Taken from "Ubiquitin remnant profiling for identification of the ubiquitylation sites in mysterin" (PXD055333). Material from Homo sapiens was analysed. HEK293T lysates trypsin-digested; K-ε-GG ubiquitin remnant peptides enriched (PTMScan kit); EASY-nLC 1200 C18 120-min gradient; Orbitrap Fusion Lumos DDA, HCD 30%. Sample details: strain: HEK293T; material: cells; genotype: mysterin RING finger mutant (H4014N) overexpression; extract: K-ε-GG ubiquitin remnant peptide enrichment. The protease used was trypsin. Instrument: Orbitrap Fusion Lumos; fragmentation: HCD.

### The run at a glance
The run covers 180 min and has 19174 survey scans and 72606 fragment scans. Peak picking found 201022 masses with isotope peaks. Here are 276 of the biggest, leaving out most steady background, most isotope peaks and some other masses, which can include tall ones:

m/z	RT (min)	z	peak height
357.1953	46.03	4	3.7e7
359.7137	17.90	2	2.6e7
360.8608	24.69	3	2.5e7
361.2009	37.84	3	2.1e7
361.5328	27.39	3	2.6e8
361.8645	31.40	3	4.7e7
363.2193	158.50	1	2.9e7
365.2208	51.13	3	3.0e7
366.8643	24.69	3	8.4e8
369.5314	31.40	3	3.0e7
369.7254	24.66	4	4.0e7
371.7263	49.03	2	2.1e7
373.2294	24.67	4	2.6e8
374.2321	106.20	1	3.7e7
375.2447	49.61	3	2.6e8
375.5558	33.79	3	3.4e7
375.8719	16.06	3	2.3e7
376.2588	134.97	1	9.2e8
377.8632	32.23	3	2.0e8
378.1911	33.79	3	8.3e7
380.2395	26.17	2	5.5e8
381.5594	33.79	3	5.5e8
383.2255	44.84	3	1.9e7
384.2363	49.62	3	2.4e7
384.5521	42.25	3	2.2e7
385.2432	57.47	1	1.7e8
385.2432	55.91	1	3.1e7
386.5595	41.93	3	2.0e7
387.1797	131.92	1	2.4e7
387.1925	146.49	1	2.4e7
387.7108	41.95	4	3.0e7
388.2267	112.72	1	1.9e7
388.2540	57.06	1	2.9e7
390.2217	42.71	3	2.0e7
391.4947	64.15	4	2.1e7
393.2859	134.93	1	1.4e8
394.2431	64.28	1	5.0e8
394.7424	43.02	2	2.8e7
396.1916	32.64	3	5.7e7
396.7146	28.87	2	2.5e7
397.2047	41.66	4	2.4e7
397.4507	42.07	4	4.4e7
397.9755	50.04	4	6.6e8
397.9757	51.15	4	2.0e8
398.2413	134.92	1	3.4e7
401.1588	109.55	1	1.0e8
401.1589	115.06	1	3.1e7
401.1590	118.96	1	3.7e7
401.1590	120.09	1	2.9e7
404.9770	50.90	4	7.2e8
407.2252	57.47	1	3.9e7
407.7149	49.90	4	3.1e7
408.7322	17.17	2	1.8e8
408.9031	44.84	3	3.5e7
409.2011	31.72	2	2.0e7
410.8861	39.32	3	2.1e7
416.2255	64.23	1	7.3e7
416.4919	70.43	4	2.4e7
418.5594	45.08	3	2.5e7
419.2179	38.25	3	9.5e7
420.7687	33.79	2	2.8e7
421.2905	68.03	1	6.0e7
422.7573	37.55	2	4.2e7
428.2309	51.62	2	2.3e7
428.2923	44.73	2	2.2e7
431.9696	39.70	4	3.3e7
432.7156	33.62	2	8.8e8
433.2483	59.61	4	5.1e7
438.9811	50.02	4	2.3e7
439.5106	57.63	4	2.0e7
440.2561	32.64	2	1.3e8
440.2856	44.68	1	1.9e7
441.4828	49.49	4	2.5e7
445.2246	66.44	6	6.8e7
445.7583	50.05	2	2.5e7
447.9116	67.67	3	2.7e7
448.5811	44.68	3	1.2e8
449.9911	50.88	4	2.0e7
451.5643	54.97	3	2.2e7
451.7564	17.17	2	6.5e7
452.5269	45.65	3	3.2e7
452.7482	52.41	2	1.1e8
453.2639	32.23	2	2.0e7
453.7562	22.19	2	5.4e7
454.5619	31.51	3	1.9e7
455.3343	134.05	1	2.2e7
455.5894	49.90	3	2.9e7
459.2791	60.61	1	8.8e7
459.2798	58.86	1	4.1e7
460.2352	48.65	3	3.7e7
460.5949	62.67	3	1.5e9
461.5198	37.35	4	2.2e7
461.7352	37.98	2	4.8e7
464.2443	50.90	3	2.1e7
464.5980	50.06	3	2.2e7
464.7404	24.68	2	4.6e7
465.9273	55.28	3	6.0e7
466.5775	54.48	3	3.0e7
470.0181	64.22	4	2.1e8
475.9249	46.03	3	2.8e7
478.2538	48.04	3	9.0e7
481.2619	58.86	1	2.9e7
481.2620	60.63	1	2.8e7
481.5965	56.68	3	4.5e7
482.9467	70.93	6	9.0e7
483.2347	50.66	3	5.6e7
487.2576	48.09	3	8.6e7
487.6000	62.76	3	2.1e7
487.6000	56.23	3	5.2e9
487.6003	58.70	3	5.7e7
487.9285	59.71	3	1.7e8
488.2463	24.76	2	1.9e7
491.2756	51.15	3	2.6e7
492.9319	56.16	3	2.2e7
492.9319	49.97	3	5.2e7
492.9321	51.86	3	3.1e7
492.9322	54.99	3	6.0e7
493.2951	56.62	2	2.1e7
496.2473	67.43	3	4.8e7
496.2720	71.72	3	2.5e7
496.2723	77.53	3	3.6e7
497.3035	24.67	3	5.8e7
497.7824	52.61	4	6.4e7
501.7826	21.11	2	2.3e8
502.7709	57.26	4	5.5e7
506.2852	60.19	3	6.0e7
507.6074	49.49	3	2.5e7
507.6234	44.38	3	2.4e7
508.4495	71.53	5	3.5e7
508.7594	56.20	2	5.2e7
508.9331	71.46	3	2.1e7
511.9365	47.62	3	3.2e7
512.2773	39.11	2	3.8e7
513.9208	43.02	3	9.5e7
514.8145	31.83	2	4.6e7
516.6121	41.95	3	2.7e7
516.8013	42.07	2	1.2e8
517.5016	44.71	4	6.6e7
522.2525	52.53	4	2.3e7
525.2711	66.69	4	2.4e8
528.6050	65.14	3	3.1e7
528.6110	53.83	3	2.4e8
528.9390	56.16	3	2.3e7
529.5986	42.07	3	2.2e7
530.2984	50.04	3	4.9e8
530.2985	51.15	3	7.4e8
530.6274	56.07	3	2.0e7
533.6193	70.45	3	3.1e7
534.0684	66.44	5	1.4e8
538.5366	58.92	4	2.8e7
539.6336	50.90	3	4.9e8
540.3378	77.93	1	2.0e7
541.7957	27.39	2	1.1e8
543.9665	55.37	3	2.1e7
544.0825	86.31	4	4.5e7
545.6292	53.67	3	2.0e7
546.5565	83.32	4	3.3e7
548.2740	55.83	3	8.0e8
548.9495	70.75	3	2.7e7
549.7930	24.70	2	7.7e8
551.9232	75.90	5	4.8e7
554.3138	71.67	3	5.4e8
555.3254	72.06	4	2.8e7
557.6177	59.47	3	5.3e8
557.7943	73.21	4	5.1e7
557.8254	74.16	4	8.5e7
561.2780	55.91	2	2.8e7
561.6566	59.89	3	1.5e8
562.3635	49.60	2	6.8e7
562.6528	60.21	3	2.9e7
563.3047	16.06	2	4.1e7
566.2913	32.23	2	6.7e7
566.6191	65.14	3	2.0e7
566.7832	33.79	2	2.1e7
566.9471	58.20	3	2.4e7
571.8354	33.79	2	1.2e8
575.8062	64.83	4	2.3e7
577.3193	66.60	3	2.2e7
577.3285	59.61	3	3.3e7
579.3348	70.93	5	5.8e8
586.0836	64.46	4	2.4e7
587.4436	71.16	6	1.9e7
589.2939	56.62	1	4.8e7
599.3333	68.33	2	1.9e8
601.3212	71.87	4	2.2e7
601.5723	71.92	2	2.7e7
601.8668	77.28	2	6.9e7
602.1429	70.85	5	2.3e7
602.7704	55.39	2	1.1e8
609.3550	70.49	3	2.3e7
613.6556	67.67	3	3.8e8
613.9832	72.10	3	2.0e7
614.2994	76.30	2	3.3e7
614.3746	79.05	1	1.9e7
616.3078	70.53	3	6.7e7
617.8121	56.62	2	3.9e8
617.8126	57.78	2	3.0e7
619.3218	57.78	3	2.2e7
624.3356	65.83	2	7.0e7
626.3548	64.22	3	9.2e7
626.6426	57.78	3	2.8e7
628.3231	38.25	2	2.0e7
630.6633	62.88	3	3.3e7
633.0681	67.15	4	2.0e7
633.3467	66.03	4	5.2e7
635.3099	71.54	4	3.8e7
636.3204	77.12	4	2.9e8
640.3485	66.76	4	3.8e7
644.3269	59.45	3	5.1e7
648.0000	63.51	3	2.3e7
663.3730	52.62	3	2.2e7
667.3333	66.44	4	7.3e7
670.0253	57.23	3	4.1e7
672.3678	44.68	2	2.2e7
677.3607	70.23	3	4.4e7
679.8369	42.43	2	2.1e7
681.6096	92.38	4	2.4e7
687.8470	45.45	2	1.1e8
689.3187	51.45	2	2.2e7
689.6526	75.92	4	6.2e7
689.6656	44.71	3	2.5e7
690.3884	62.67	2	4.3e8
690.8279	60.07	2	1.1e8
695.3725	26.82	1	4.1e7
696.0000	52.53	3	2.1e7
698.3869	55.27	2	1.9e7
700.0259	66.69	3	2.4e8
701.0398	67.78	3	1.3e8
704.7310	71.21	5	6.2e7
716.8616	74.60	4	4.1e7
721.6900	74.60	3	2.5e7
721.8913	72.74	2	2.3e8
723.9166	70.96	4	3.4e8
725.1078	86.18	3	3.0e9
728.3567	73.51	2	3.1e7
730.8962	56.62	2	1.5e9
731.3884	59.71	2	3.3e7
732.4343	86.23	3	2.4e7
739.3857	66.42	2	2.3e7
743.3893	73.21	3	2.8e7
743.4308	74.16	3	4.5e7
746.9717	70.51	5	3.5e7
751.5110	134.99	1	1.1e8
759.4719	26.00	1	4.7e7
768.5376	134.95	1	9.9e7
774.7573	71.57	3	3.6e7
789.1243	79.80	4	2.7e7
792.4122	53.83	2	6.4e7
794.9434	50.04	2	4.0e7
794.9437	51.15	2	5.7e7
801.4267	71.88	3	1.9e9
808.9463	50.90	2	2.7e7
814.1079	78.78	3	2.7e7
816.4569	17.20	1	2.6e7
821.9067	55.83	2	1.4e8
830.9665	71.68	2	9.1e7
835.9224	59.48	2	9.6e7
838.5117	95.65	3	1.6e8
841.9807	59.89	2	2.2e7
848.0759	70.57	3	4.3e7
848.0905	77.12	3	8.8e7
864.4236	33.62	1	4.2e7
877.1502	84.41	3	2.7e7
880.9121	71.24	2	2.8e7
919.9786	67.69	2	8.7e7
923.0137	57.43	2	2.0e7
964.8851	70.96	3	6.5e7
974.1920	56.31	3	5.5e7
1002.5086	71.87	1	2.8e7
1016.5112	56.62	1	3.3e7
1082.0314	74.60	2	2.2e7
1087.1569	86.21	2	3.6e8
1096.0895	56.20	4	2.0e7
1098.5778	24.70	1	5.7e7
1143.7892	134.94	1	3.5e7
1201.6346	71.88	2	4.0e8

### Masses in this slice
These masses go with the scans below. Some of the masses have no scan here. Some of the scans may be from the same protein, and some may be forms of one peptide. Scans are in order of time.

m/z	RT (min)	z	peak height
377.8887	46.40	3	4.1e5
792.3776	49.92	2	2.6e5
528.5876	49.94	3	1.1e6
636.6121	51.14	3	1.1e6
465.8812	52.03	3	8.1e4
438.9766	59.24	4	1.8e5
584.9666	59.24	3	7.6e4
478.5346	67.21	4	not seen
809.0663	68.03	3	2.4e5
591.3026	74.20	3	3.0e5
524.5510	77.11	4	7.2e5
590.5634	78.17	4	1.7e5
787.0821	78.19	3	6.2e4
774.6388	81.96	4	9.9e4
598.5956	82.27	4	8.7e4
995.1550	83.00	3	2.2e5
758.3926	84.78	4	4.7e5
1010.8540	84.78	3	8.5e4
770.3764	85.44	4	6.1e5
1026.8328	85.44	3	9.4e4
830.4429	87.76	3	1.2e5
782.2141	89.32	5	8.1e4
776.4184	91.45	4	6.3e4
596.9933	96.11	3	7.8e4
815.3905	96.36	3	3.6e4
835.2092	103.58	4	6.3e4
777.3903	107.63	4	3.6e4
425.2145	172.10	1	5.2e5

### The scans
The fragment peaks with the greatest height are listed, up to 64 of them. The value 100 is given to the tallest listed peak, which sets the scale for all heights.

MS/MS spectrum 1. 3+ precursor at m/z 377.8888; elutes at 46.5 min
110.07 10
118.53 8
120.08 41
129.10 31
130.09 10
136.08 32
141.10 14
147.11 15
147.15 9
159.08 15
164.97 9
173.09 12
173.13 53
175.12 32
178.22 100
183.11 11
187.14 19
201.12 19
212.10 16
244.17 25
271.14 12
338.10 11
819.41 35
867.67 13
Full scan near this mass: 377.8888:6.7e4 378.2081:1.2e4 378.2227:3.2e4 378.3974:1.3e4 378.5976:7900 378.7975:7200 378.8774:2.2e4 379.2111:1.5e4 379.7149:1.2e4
Peak assignments: -
Top candidate: none found

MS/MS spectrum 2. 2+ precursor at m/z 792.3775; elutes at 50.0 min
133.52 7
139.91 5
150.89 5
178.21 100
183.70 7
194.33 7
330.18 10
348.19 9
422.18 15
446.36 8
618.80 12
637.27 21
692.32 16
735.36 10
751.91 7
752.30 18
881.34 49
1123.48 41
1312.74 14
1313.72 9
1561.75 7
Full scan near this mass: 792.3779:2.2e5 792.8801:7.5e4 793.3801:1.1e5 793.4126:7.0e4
Peak assignments: 422.18 [y3], 637.27 [y5], 752.30 [y6], 881.34 [y7], 1123.48 [y8], 692.32 [y10++], 348.19 [b3], 330.18 [b3-H2O]
Top candidate: LSFLK(gg)EDSQSC(cam)R
Certainty: secure, 99%
Protein: MMS19 nucleotide excision repair protein homolog (MMS19, Q96T76)

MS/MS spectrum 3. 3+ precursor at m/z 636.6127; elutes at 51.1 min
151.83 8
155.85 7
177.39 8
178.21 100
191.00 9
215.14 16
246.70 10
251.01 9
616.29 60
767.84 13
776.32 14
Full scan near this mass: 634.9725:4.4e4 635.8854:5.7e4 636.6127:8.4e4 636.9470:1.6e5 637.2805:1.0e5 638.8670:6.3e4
Peak assignments: 616.29 [y5], 776.32 [y6], 767.84 [y11++], 215.14 [a2]
Top candidate: EIMK(gg)LC(cam)ENC(cam)PSC(cam)PR
Certainty: uncertain, 60%
Protein: Endoribonuclease Dicer (DICER1, Q9UPY3), if the peptide is right

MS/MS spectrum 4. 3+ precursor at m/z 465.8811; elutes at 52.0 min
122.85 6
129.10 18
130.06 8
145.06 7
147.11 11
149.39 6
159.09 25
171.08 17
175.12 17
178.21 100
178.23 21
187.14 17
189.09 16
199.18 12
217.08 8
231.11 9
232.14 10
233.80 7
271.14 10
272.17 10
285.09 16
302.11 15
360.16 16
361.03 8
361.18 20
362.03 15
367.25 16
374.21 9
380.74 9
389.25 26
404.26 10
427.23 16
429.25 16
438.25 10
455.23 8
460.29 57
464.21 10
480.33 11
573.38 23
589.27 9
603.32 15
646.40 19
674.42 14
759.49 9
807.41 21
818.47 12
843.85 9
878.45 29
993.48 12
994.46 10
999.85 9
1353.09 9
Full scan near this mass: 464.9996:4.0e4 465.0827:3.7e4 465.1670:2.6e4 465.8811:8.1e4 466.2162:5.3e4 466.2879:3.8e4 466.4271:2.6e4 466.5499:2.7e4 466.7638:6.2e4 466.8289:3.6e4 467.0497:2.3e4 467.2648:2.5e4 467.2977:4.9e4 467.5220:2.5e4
Peak assignments: 175.12 [y1], 232.14 [y2], 361.18 [y3], 603.32 [y4], 807.41 [y6], 878.45 [y7], 993.48 [y8], 217.08 [b2], 189.09 [a2], 159.09 [W immonium]
Top candidate: TDWDAGFK(gg)EGR
Certainty: secure, 99%
Protein: Nuclear cap-binding protein subunit 2 (NCBP2, P52298)

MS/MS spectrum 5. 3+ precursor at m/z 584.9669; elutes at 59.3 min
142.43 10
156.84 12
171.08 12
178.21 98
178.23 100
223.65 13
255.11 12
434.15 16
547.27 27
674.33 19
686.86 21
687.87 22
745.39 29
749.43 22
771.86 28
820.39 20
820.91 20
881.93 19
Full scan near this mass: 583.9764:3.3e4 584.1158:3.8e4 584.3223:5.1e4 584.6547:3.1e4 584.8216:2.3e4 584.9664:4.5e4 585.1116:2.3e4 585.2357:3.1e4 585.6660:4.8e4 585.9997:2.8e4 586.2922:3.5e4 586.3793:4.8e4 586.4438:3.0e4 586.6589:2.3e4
Peak assignments: 674.33 [y4], 745.39 [y5], 771.86 [y12++], 820.39 [y13++], 547.27 [y13+++]
Top candidate: LPSDPFTHLAPK(gg)C(cam)R
Certainty: probable, 90%
Protein: Endoribonuclease Dicer (DICER1, Q9UPY3)

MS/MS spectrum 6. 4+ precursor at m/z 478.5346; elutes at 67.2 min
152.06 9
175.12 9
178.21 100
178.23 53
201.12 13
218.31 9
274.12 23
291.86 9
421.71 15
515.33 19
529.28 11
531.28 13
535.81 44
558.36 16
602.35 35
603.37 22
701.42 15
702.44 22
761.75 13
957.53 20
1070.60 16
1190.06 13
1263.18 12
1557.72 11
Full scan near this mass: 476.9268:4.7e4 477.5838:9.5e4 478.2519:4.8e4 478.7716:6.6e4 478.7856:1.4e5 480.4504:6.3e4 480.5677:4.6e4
Peak assignments: 558.36 [y5], 957.53 [b7], 1070.60 [b8], 535.81 [b8++]
Top candidate: LK(gg)DHHLVIPSVLQGLK
Certainty: uncertain, 60%
Protein: MMS19 nucleotide excision repair protein homolog (MMS19, Q96T76), if the peptide is right

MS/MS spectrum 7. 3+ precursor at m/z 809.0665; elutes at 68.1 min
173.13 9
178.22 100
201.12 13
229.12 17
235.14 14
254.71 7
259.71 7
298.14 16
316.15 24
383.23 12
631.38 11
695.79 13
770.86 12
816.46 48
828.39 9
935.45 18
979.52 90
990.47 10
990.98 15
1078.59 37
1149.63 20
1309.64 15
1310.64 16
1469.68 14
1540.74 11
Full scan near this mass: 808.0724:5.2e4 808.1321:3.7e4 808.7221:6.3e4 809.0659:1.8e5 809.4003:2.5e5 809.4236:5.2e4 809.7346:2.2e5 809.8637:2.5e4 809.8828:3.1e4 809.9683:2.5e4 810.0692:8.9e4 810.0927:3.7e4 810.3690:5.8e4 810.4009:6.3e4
Peak assignments: 631.38 [y4], 816.46 [y6], 979.52 [y7], 1078.59 [y8], 1149.63 [y9], 1309.64 [y10], 1469.68 [y11], 1540.74 [y12], 770.86 [y12++], 229.12 [b2], 316.15 [b3], 990.47 [y16-NH3++], 298.14 [b3-H2O], 201.12 [a2], 990.98 [y16-NH3++ 13C], 1310.64 [y10 13C]
Top candidate: LDSLQTLNAC(cam)C(cam)AVYGQK(gg)ELK
Certainty: secure, 99%
Protein: MMS19 nucleotide excision repair protein homolog (MMS19, Q96T76)

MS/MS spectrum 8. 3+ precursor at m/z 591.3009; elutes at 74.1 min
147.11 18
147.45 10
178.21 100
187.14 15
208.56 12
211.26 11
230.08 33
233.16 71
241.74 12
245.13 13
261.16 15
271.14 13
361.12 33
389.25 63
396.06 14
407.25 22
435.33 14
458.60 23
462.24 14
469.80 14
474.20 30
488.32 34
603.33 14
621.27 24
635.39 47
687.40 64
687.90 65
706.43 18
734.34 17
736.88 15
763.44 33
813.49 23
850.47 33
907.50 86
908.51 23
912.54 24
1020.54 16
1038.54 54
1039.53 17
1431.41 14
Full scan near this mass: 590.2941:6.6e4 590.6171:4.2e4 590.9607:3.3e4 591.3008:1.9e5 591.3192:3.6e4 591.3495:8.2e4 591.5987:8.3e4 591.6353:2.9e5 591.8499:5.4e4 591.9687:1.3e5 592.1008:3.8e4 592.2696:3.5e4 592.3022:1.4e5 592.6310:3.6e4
Peak assignments: 147.11 [y1], 389.25 [y2], 488.32 [y3], 635.39 [y4], 706.43 [y5], 763.44 [y6], 850.47 [y7], 907.50 [y8], 1038.54 [y9], 261.16 [b2], 621.27 [b5], 734.34 [b6], 1020.54 [y9-H2O], 233.16 [a2], 230.08 [int DN], 361.12 [int DNM], 474.20 [int IDNM]
Top candidate: FIDNMLMGSGAFVK(gg)K
Certainty: secure, 99%
Protein: Endoribonuclease Dicer (DICER1, Q9UPY3)

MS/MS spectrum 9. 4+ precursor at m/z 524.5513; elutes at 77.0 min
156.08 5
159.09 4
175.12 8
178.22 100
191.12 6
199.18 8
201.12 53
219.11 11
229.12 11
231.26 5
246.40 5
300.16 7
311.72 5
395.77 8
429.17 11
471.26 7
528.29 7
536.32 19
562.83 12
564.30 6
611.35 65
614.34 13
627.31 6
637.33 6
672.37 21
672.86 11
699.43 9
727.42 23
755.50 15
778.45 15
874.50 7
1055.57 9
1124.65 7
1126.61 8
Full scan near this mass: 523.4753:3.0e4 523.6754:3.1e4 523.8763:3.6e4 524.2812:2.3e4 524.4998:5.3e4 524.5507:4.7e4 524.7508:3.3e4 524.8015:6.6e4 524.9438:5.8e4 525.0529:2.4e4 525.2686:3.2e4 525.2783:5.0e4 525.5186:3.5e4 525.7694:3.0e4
Peak assignments: 175.12 [y1], 672.37 [y6], 1124.65 [y9], 562.83 [y9++], 611.35 [y10++], 614.34 [b5], 727.42 [b6], 874.50 [b7], 699.43 [a6]
Top candidate: VRFPNLFPPLK(gg)PETVAR
Certainty: probable, 90%
Protein: Short-chain dehydrogenase/reductase 3 (DHRS3, O75911)

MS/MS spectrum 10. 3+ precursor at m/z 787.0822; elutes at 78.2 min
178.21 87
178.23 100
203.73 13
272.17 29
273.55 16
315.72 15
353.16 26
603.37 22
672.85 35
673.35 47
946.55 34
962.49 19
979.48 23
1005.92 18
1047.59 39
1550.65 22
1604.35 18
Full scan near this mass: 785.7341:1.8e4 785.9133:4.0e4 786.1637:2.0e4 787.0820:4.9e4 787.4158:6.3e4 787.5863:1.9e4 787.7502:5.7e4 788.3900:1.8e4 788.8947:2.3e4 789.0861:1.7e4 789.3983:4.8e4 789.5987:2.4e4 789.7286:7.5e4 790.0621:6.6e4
Peak assignments: 272.17 [y2], 603.37 [y5], 946.55 [y7], 1047.59 [y8], 353.16 [b3], 979.48 [b9]
Top candidate: SQHINTLGQFWTTK(gg)AFLPR
Certainty: probable, 90%
Protein: Short-chain dehydrogenase/reductase 3 (DHRS3, O75911)

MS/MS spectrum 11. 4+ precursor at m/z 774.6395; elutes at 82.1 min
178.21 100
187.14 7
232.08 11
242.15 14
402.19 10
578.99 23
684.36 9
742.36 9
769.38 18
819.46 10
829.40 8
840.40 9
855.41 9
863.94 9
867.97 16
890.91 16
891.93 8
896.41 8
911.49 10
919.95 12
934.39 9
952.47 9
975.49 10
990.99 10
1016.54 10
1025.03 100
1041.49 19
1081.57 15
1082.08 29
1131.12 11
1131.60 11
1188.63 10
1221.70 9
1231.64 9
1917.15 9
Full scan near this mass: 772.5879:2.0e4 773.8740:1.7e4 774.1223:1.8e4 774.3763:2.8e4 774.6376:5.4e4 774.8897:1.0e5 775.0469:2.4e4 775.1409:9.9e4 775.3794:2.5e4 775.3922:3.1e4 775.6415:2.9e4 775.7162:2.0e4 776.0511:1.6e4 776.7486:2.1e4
Peak assignments: 829.40 [y7], 742.36 [y11++], 919.95 [y14++], 1025.03 [y16++], 1081.57 [y17++], 1131.12 [y18++], 1231.64 [y20++], 232.08 [b2], 934.39 [b9], 1016.54 [y16-NH3++], 402.19 [int VTSN], 1082.08 [y17++ 13C]
Top candidate: AC(cam)DSVTSNVLPLLLEQFHK(gg)HSQSSQR
Certainty: probable, 90%
Protein: MMS19 nucleotide excision repair protein homolog (MMS19, Q96T76)

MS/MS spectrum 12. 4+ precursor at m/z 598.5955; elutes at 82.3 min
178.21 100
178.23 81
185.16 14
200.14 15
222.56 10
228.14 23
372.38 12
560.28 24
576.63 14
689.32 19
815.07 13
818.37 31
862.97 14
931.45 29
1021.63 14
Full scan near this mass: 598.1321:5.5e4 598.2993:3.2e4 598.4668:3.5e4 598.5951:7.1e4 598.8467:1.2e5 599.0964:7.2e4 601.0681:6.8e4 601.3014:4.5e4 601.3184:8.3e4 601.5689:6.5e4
Peak assignments: 560.28 [y5], 689.32 [y6], 818.37 [y7], 931.45 [y8], 862.97 [y14++], 228.14 [b2], 200.14 [a2]
Top candidate: LNLVVKPLEK(gg)VLLEEGEAQR
Certainty: favoured, 75%
Runners-up: LNLVVK(gg)PLEKVLLEEGEAQR [outside chance, 15%]
Localization is not certain.
Protein: Ubiquitin-like protein 4A (UBL4A, P11441)

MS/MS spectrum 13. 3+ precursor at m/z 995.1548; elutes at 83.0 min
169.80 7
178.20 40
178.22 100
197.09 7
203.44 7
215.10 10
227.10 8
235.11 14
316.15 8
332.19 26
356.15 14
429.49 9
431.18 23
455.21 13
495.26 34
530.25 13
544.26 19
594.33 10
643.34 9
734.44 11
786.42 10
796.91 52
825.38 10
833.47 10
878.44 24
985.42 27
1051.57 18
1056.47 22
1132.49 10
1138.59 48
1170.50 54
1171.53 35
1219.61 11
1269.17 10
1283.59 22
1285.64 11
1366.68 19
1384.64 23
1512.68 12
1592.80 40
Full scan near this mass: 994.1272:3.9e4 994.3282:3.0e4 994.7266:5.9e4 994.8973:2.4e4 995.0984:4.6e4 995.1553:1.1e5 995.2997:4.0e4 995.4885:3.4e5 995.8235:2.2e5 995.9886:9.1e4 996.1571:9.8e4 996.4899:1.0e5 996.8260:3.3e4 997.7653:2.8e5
Peak assignments: 332.19 [y3], 495.26 [y4], 594.33 [y5], 825.38 [y7], 985.42 [y8], 1056.47 [y9], 1170.50 [y10], 1283.59 [y11], 1384.64 [y12], 1512.68 [y13], 215.10 [b2], 431.18 [b4], 530.25 [b5], 643.34 [b6], 316.15 [int SEV]
Top candidate: VDSEVLSAK(gg)LDSLQTLNAC(cam)C(cam)AVYGQK
Certainty: secure, 99%
Protein: MMS19 nucleotide excision repair protein homolog (MMS19, Q96T76)

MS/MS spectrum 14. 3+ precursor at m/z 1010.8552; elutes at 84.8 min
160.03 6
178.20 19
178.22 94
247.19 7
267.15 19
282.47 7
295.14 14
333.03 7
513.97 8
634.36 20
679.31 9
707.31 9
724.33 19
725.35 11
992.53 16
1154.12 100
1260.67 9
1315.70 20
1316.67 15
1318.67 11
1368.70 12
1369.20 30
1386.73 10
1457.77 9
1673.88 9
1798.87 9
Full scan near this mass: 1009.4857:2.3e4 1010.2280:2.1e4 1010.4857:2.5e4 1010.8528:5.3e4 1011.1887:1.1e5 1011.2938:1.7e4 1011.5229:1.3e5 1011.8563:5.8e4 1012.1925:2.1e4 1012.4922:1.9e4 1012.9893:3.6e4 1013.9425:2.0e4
Peak assignments: 634.36 [y5], 1315.70 [y10], 1386.73 [y11], 1457.77 [y12], 1154.12 [y20++], 1260.67 [y22++], 1368.70 [y24++], 295.14 [b2], 724.33 [b6], 707.31 [b6-NH3], 267.15 [a2], 1369.20 [y24++ 13C]
Top candidate: FFTDNVPALVQGFHAAPQDVK(gg)PNYLK
Certainty: probable, 90%
Protein: MMS19 nucleotide excision repair protein homolog (MMS19, Q96T76)

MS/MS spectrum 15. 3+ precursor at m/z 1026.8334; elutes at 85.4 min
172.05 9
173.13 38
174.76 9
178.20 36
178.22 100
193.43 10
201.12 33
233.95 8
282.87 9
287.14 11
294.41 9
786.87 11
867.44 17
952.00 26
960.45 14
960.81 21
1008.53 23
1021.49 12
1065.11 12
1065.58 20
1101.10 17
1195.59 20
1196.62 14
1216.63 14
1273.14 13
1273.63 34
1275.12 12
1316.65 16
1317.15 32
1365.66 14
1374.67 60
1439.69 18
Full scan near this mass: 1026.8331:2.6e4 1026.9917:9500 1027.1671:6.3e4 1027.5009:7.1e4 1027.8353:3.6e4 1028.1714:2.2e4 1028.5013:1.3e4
Peak assignments: 867.44 [y7], 1195.59 [y10], 952.00 [y15++], 1008.53 [y16++], 1273.14 [y21++], 1316.65 [y22++], 1439.69 [y24++], 201.12 [b2], 1365.66 [b23++], 173.13 [a2], 1317.15 [y22++ 13C]
Top candidate: SLMDSDDDALLK(gg)SQHINTLGQFWTTK
Certainty: probable, 85%
Protein: Short-chain dehydrogenase/reductase 3 (DHRS3, O75911)

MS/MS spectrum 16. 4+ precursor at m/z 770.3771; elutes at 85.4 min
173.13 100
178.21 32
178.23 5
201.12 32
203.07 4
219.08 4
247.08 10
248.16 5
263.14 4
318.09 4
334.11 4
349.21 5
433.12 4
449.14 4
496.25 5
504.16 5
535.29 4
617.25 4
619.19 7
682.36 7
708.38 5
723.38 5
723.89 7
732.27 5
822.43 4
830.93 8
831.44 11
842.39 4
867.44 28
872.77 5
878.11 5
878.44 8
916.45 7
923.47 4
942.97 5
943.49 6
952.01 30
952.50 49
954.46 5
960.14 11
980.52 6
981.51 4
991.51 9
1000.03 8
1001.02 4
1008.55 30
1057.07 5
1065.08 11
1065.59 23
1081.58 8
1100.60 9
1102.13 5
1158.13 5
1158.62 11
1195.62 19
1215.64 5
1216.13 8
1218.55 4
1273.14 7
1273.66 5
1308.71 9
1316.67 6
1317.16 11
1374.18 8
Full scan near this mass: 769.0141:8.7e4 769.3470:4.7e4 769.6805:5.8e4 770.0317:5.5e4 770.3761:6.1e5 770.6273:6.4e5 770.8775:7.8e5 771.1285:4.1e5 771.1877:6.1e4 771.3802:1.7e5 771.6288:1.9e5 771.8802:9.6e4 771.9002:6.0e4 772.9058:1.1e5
Same neutral mass as scan 15, at another charge and at about the same time. The peaks in common include scan 15's b2, y7, y15++, y16++, y21++ and y22++.
Peak assignments: 248.16 [y2], 349.21 [y3], 535.29 [y4], 682.36 [y5], 867.44 [y7], 980.52 [y8], 1081.58 [y9], 1195.62 [y10], 1308.71 [y11], 723.38 [y12++], 830.93 [y14++], 952.01 [y15++], 1008.55 [y16++], 1065.08 [y17++], 1100.60 [y18++], 1158.13 [y19++], 1215.64 [y20++], 1273.14 [y21++], 1316.67 [y22++], 878.11 [y22+++], 1374.18 [y23++], 916.45 [y23+++], 960.14 [y24+++], 201.12 [b2], 822.43 [y14-NH3++], 943.49 [y15-NH3++], 1000.03 [y16-NH3++], 173.13 [a2], 203.07 [int DS], 219.08 [int MD-CO], 247.08 [int MD], 318.09 [int DSD], 334.11 [int MDS], 449.14 [int MDSD], 723.89 [y12++ 13C], 878.44 [y22+++ 13C], 952.50 [y15++ 13C], 1065.59 [y17++ 13C], 1216.13 [y20++ 13C]
Top candidate: SLMDSDDDALLK(gg)SQHINTLGQFWTTK
Certainty: secure, 99%
Protein: Short-chain dehydrogenase/reductase 3 (DHRS3, O75911)

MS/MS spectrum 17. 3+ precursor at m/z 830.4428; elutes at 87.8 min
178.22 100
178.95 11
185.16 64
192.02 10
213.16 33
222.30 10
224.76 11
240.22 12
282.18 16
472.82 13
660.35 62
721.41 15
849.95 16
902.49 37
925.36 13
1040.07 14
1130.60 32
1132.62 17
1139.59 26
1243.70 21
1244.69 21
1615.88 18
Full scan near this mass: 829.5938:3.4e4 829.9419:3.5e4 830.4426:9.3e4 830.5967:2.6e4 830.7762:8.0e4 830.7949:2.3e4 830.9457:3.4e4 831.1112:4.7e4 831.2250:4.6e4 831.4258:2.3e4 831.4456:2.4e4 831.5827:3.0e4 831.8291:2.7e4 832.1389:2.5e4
Peak assignments: 660.35 [y6], 902.49 [y7], 1130.60 [y9], 1243.70 [y10], 213.16 [b2], 282.18 [b3-H2O], 185.16 [a2]
Top candidate: LVSAGFQTAEELLEVK(gg)PSELSK
Certainty: uncertain, 60%
Protein: DNA repair protein RAD51 homolog 3 (RAD51C, O43502), if the peptide is right

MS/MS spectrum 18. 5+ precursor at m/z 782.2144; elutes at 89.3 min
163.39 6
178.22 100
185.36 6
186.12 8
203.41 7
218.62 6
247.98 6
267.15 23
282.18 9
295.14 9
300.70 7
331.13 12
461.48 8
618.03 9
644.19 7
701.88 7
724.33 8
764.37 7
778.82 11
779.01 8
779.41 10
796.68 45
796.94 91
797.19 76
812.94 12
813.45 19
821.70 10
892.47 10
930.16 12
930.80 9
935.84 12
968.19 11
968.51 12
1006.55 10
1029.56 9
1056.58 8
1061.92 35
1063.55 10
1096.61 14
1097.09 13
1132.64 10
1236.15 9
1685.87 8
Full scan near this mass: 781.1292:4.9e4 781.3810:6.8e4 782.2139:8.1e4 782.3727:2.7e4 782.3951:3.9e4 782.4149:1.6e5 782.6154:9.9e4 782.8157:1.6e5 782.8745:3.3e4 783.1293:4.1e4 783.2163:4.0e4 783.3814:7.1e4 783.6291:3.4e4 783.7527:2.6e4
Peak assignments: 812.94 [y13++], 618.03 [y15+++], 1096.61 [y18++], 1236.15 [y21++], 892.47 [y23+++], 968.19 [y25+++], 1029.56 [y27+++], 1061.92 [y28+++], 295.14 [b2], 724.33 [b6], 267.15 [a2], 778.82 [precursor-NH3^5], 282.18 [int PAL], 331.13 [int TDN], 813.45 [y13++ 13C]
Top candidate: FFTDNVPALVQGFHAAPQDVKPNYLK(gg)GLSHVLNR
Certainty: favoured, 75%
Runners-up: FFTDNVPALVQGFHAAPQDVK(gg)PNYLKGLSHVLNR [outside chance, 15%]
Localization is not certain.
Protein: MMS19 nucleotide excision repair protein homolog (MMS19, Q96T76)

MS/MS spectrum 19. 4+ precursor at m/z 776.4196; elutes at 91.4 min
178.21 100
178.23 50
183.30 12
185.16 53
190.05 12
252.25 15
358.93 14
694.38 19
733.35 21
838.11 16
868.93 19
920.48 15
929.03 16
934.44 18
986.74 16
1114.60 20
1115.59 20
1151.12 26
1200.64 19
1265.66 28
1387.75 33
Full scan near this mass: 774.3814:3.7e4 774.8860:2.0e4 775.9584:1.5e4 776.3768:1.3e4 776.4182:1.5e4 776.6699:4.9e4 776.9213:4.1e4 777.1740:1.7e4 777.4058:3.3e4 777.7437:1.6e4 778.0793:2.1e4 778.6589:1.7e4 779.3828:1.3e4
Peak assignments: 1387.75 [y12], 694.38 [y12++], 929.03 [y16++], 1114.60 [y19++], 1200.64 [y21++], 185.16 [a2]
Top candidate: LVSAGFQTAEELLEVKPSELSK(gg)EVGISK
Certainty: uncertain, 50%
Runners-up: LVSAGFQTAEELLEVKPSELSKEVGISK(gg) [outside chance, 10%]
Localization is not certain.
Protein: DNA repair protein RAD51 homolog 3 (RAD51C, O43502), if the peptide is right

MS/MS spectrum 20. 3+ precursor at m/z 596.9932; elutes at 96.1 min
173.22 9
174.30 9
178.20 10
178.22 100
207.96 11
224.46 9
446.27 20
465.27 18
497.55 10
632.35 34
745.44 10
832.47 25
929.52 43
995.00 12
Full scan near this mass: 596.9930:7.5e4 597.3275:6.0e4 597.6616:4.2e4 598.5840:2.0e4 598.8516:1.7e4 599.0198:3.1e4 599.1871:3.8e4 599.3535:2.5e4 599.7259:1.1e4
Peak assignments: 446.27 [y4], 632.35 [y5], 745.44 [y6], 832.47 [y7], 929.52 [y8], 465.27 [y8++]
Top candidate: ELK(gg)DFLPSLWASIR
Certainty: probable, 90%
Protein: MMS19 nucleotide excision repair protein homolog (MMS19, Q96T76)

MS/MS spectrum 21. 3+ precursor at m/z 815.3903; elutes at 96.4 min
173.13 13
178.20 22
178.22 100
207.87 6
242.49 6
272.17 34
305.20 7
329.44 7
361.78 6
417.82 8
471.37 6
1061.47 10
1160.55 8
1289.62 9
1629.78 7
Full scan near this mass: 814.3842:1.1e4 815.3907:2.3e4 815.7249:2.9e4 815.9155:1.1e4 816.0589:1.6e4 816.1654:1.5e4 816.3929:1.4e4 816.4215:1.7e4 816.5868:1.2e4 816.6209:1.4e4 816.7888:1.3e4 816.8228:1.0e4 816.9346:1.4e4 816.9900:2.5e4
Peak assignments: 272.17 [y2], 1061.47 [y8], 1160.55 [y9], 1629.78 [b15], 173.13 [a2]
Top candidate: SLGADFTFGFIQVMDGEK(gg)DPR
Certainty: uncertain, 60%
Protein: MMS19 nucleotide excision repair protein homolog (MMS19, Q96T76), if the peptide is right

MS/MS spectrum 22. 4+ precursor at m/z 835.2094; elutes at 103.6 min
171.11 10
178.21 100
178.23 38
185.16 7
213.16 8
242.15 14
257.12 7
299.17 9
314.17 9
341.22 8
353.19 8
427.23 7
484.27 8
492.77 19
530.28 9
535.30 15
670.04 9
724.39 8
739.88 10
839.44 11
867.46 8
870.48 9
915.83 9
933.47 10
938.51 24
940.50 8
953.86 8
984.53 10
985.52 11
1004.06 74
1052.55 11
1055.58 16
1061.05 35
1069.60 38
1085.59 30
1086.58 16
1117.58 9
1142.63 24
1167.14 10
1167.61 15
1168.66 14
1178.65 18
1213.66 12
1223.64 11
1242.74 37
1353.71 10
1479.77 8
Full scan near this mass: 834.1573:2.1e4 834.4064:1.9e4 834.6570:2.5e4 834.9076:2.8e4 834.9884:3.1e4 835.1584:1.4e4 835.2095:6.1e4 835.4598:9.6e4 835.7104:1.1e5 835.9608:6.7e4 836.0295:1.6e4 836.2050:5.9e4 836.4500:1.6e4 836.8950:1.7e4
Peak assignments: 1069.60 [y8], 535.30 [y8++], 870.48 [y14++], 1004.06 [y17++], 171.11 [b2], 242.15 [b3], 1055.58 [b12], 1168.66 [b13], 1085.59 [b22++], 314.17 [int ALE]
Top candidate: VAALEASGTLAALYPVAFSSHLVPK(gg)LAEELR
Certainty: probable, 90%
Protein: MMS19 nucleotide excision repair protein homolog (MMS19, Q96T76)

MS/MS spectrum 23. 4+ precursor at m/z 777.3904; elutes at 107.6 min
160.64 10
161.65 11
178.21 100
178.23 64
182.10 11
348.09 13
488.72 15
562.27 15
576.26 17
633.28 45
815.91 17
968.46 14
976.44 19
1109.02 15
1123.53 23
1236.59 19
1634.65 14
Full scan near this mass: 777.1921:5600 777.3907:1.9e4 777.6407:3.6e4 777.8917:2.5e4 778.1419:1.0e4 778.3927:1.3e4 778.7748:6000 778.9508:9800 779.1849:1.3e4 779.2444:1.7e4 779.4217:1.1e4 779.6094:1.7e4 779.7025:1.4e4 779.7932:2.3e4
Peak assignments: 576.26 [y5], 633.28 [y6], 976.44 [b9], 488.72 [b9++], 1123.53 [b10], 562.27 [b10++], 1236.59 [b11], 815.91 [b15-NH3++]
Top candidate: HPAGQQLDEFLQLAVDK(gg)VEAGLGSGPC(cam)R
Certainty: uncertain, 60%
Protein: MMS19 nucleotide excision repair protein homolog (MMS19, Q96T76), if the peptide is right

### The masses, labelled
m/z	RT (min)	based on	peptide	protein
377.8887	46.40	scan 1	not assigned	-
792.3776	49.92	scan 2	LSFLK(gg)EDSQSC(cam)R	MMS19
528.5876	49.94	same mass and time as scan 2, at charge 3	LSFLK(gg)EDSQSC(cam)R	MMS19
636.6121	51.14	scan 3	EIMK(gg)LC(cam)ENC(cam)PSC(cam)PR (uncertain)	DICER1, if the peptide is right
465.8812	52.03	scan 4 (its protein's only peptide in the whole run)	TDWDAGFK(gg)EGR	NCBP2 (rests on one peptide)
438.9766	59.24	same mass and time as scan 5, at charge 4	LPSDPFTHLAPK(gg)C(cam)R	DICER1
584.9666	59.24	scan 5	LPSDPFTHLAPK(gg)C(cam)R	DICER1
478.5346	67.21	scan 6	LK(gg)DHHLVIPSVLQGLK (uncertain)	MMS19, if the peptide is right
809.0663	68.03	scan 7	LDSLQTLNAC(cam)C(cam)AVYGQK(gg)ELK	MMS19
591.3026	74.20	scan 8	FIDNMLMGSGAFVK(gg)K	DICER1
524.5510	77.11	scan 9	VRFPNLFPPLK(gg)PETVAR	DHRS3
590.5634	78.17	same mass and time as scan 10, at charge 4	SQHINTLGQFWTTK(gg)AFLPR	DHRS3
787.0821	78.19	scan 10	SQHINTLGQFWTTK(gg)AFLPR	DHRS3
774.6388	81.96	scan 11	AC(cam)DSVTSNVLPLLLEQFHK(gg)HSQSSQR	MMS19
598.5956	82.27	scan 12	LNLVVKPLEK(gg)VLLEEGEAQR (site uncertain)	UBL4A
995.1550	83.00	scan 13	VDSEVLSAK(gg)LDSLQTLNAC(cam)C(cam)AVYGQK	MMS19
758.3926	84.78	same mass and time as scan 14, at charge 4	FFTDNVPALVQGFHAAPQDVK(gg)PNYLK	MMS19
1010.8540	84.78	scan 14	FFTDNVPALVQGFHAAPQDVK(gg)PNYLK	MMS19
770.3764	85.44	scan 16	SLMDSDDDALLK(gg)SQHINTLGQFWTTK	DHRS3
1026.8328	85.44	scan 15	SLMDSDDDALLK(gg)SQHINTLGQFWTTK	DHRS3
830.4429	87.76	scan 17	LVSAGFQTAEELLEVK(gg)PSELSK (uncertain)	RAD51C, if the peptide is right
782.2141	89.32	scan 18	FFTDNVPALVQGFHAAPQDVKPNYLK(gg)GLSHVLNR (site uncertain)	MMS19
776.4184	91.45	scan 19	LVSAGFQTAEELLEVKPSELSK(gg)EVGISK (only a guess)	RAD51C, if the peptide is right
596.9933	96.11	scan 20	ELK(gg)DFLPSLWASIR	MMS19
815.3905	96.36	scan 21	SLGADFTFGFIQVMDGEK(gg)DPR (uncertain)	MMS19, if the peptide is right
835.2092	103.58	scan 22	VAALEASGTLAALYPVAFSSHLVPK(gg)LAEELR	MMS19
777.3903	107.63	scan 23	HPAGQQLDEFLQLAVDK(gg)VEAGLGSGPC(cam)R (uncertain)	MMS19, if the peptide is right
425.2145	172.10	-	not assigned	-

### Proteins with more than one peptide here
- Scans 2, 7, 11, 13, 14, 18, 20 and 22: 8 peptides of MMS19 nucleotide excision repair protein homolog (MMS19, Q96T76). These scans cover residues 267-306, 385-410, 492-534 and 868-901 of its 1030 residues. Scans 6, 21 and 23 may belong here too.
- Scans 5 and 8: 2 peptides of Endoribonuclease Dicer (DICER1, Q9UPY3). These scans cover residues 641-654 and 1452-1466 of its 1922 residues. Scan 3 may belong here too.
- Scans 9, 10, 15 and 16: 3 peptides of Short-chain dehydrogenase/reductase 3 (DHRS3, O75911). These scans cover residues 131-161 and 232-248 of its 302 residues.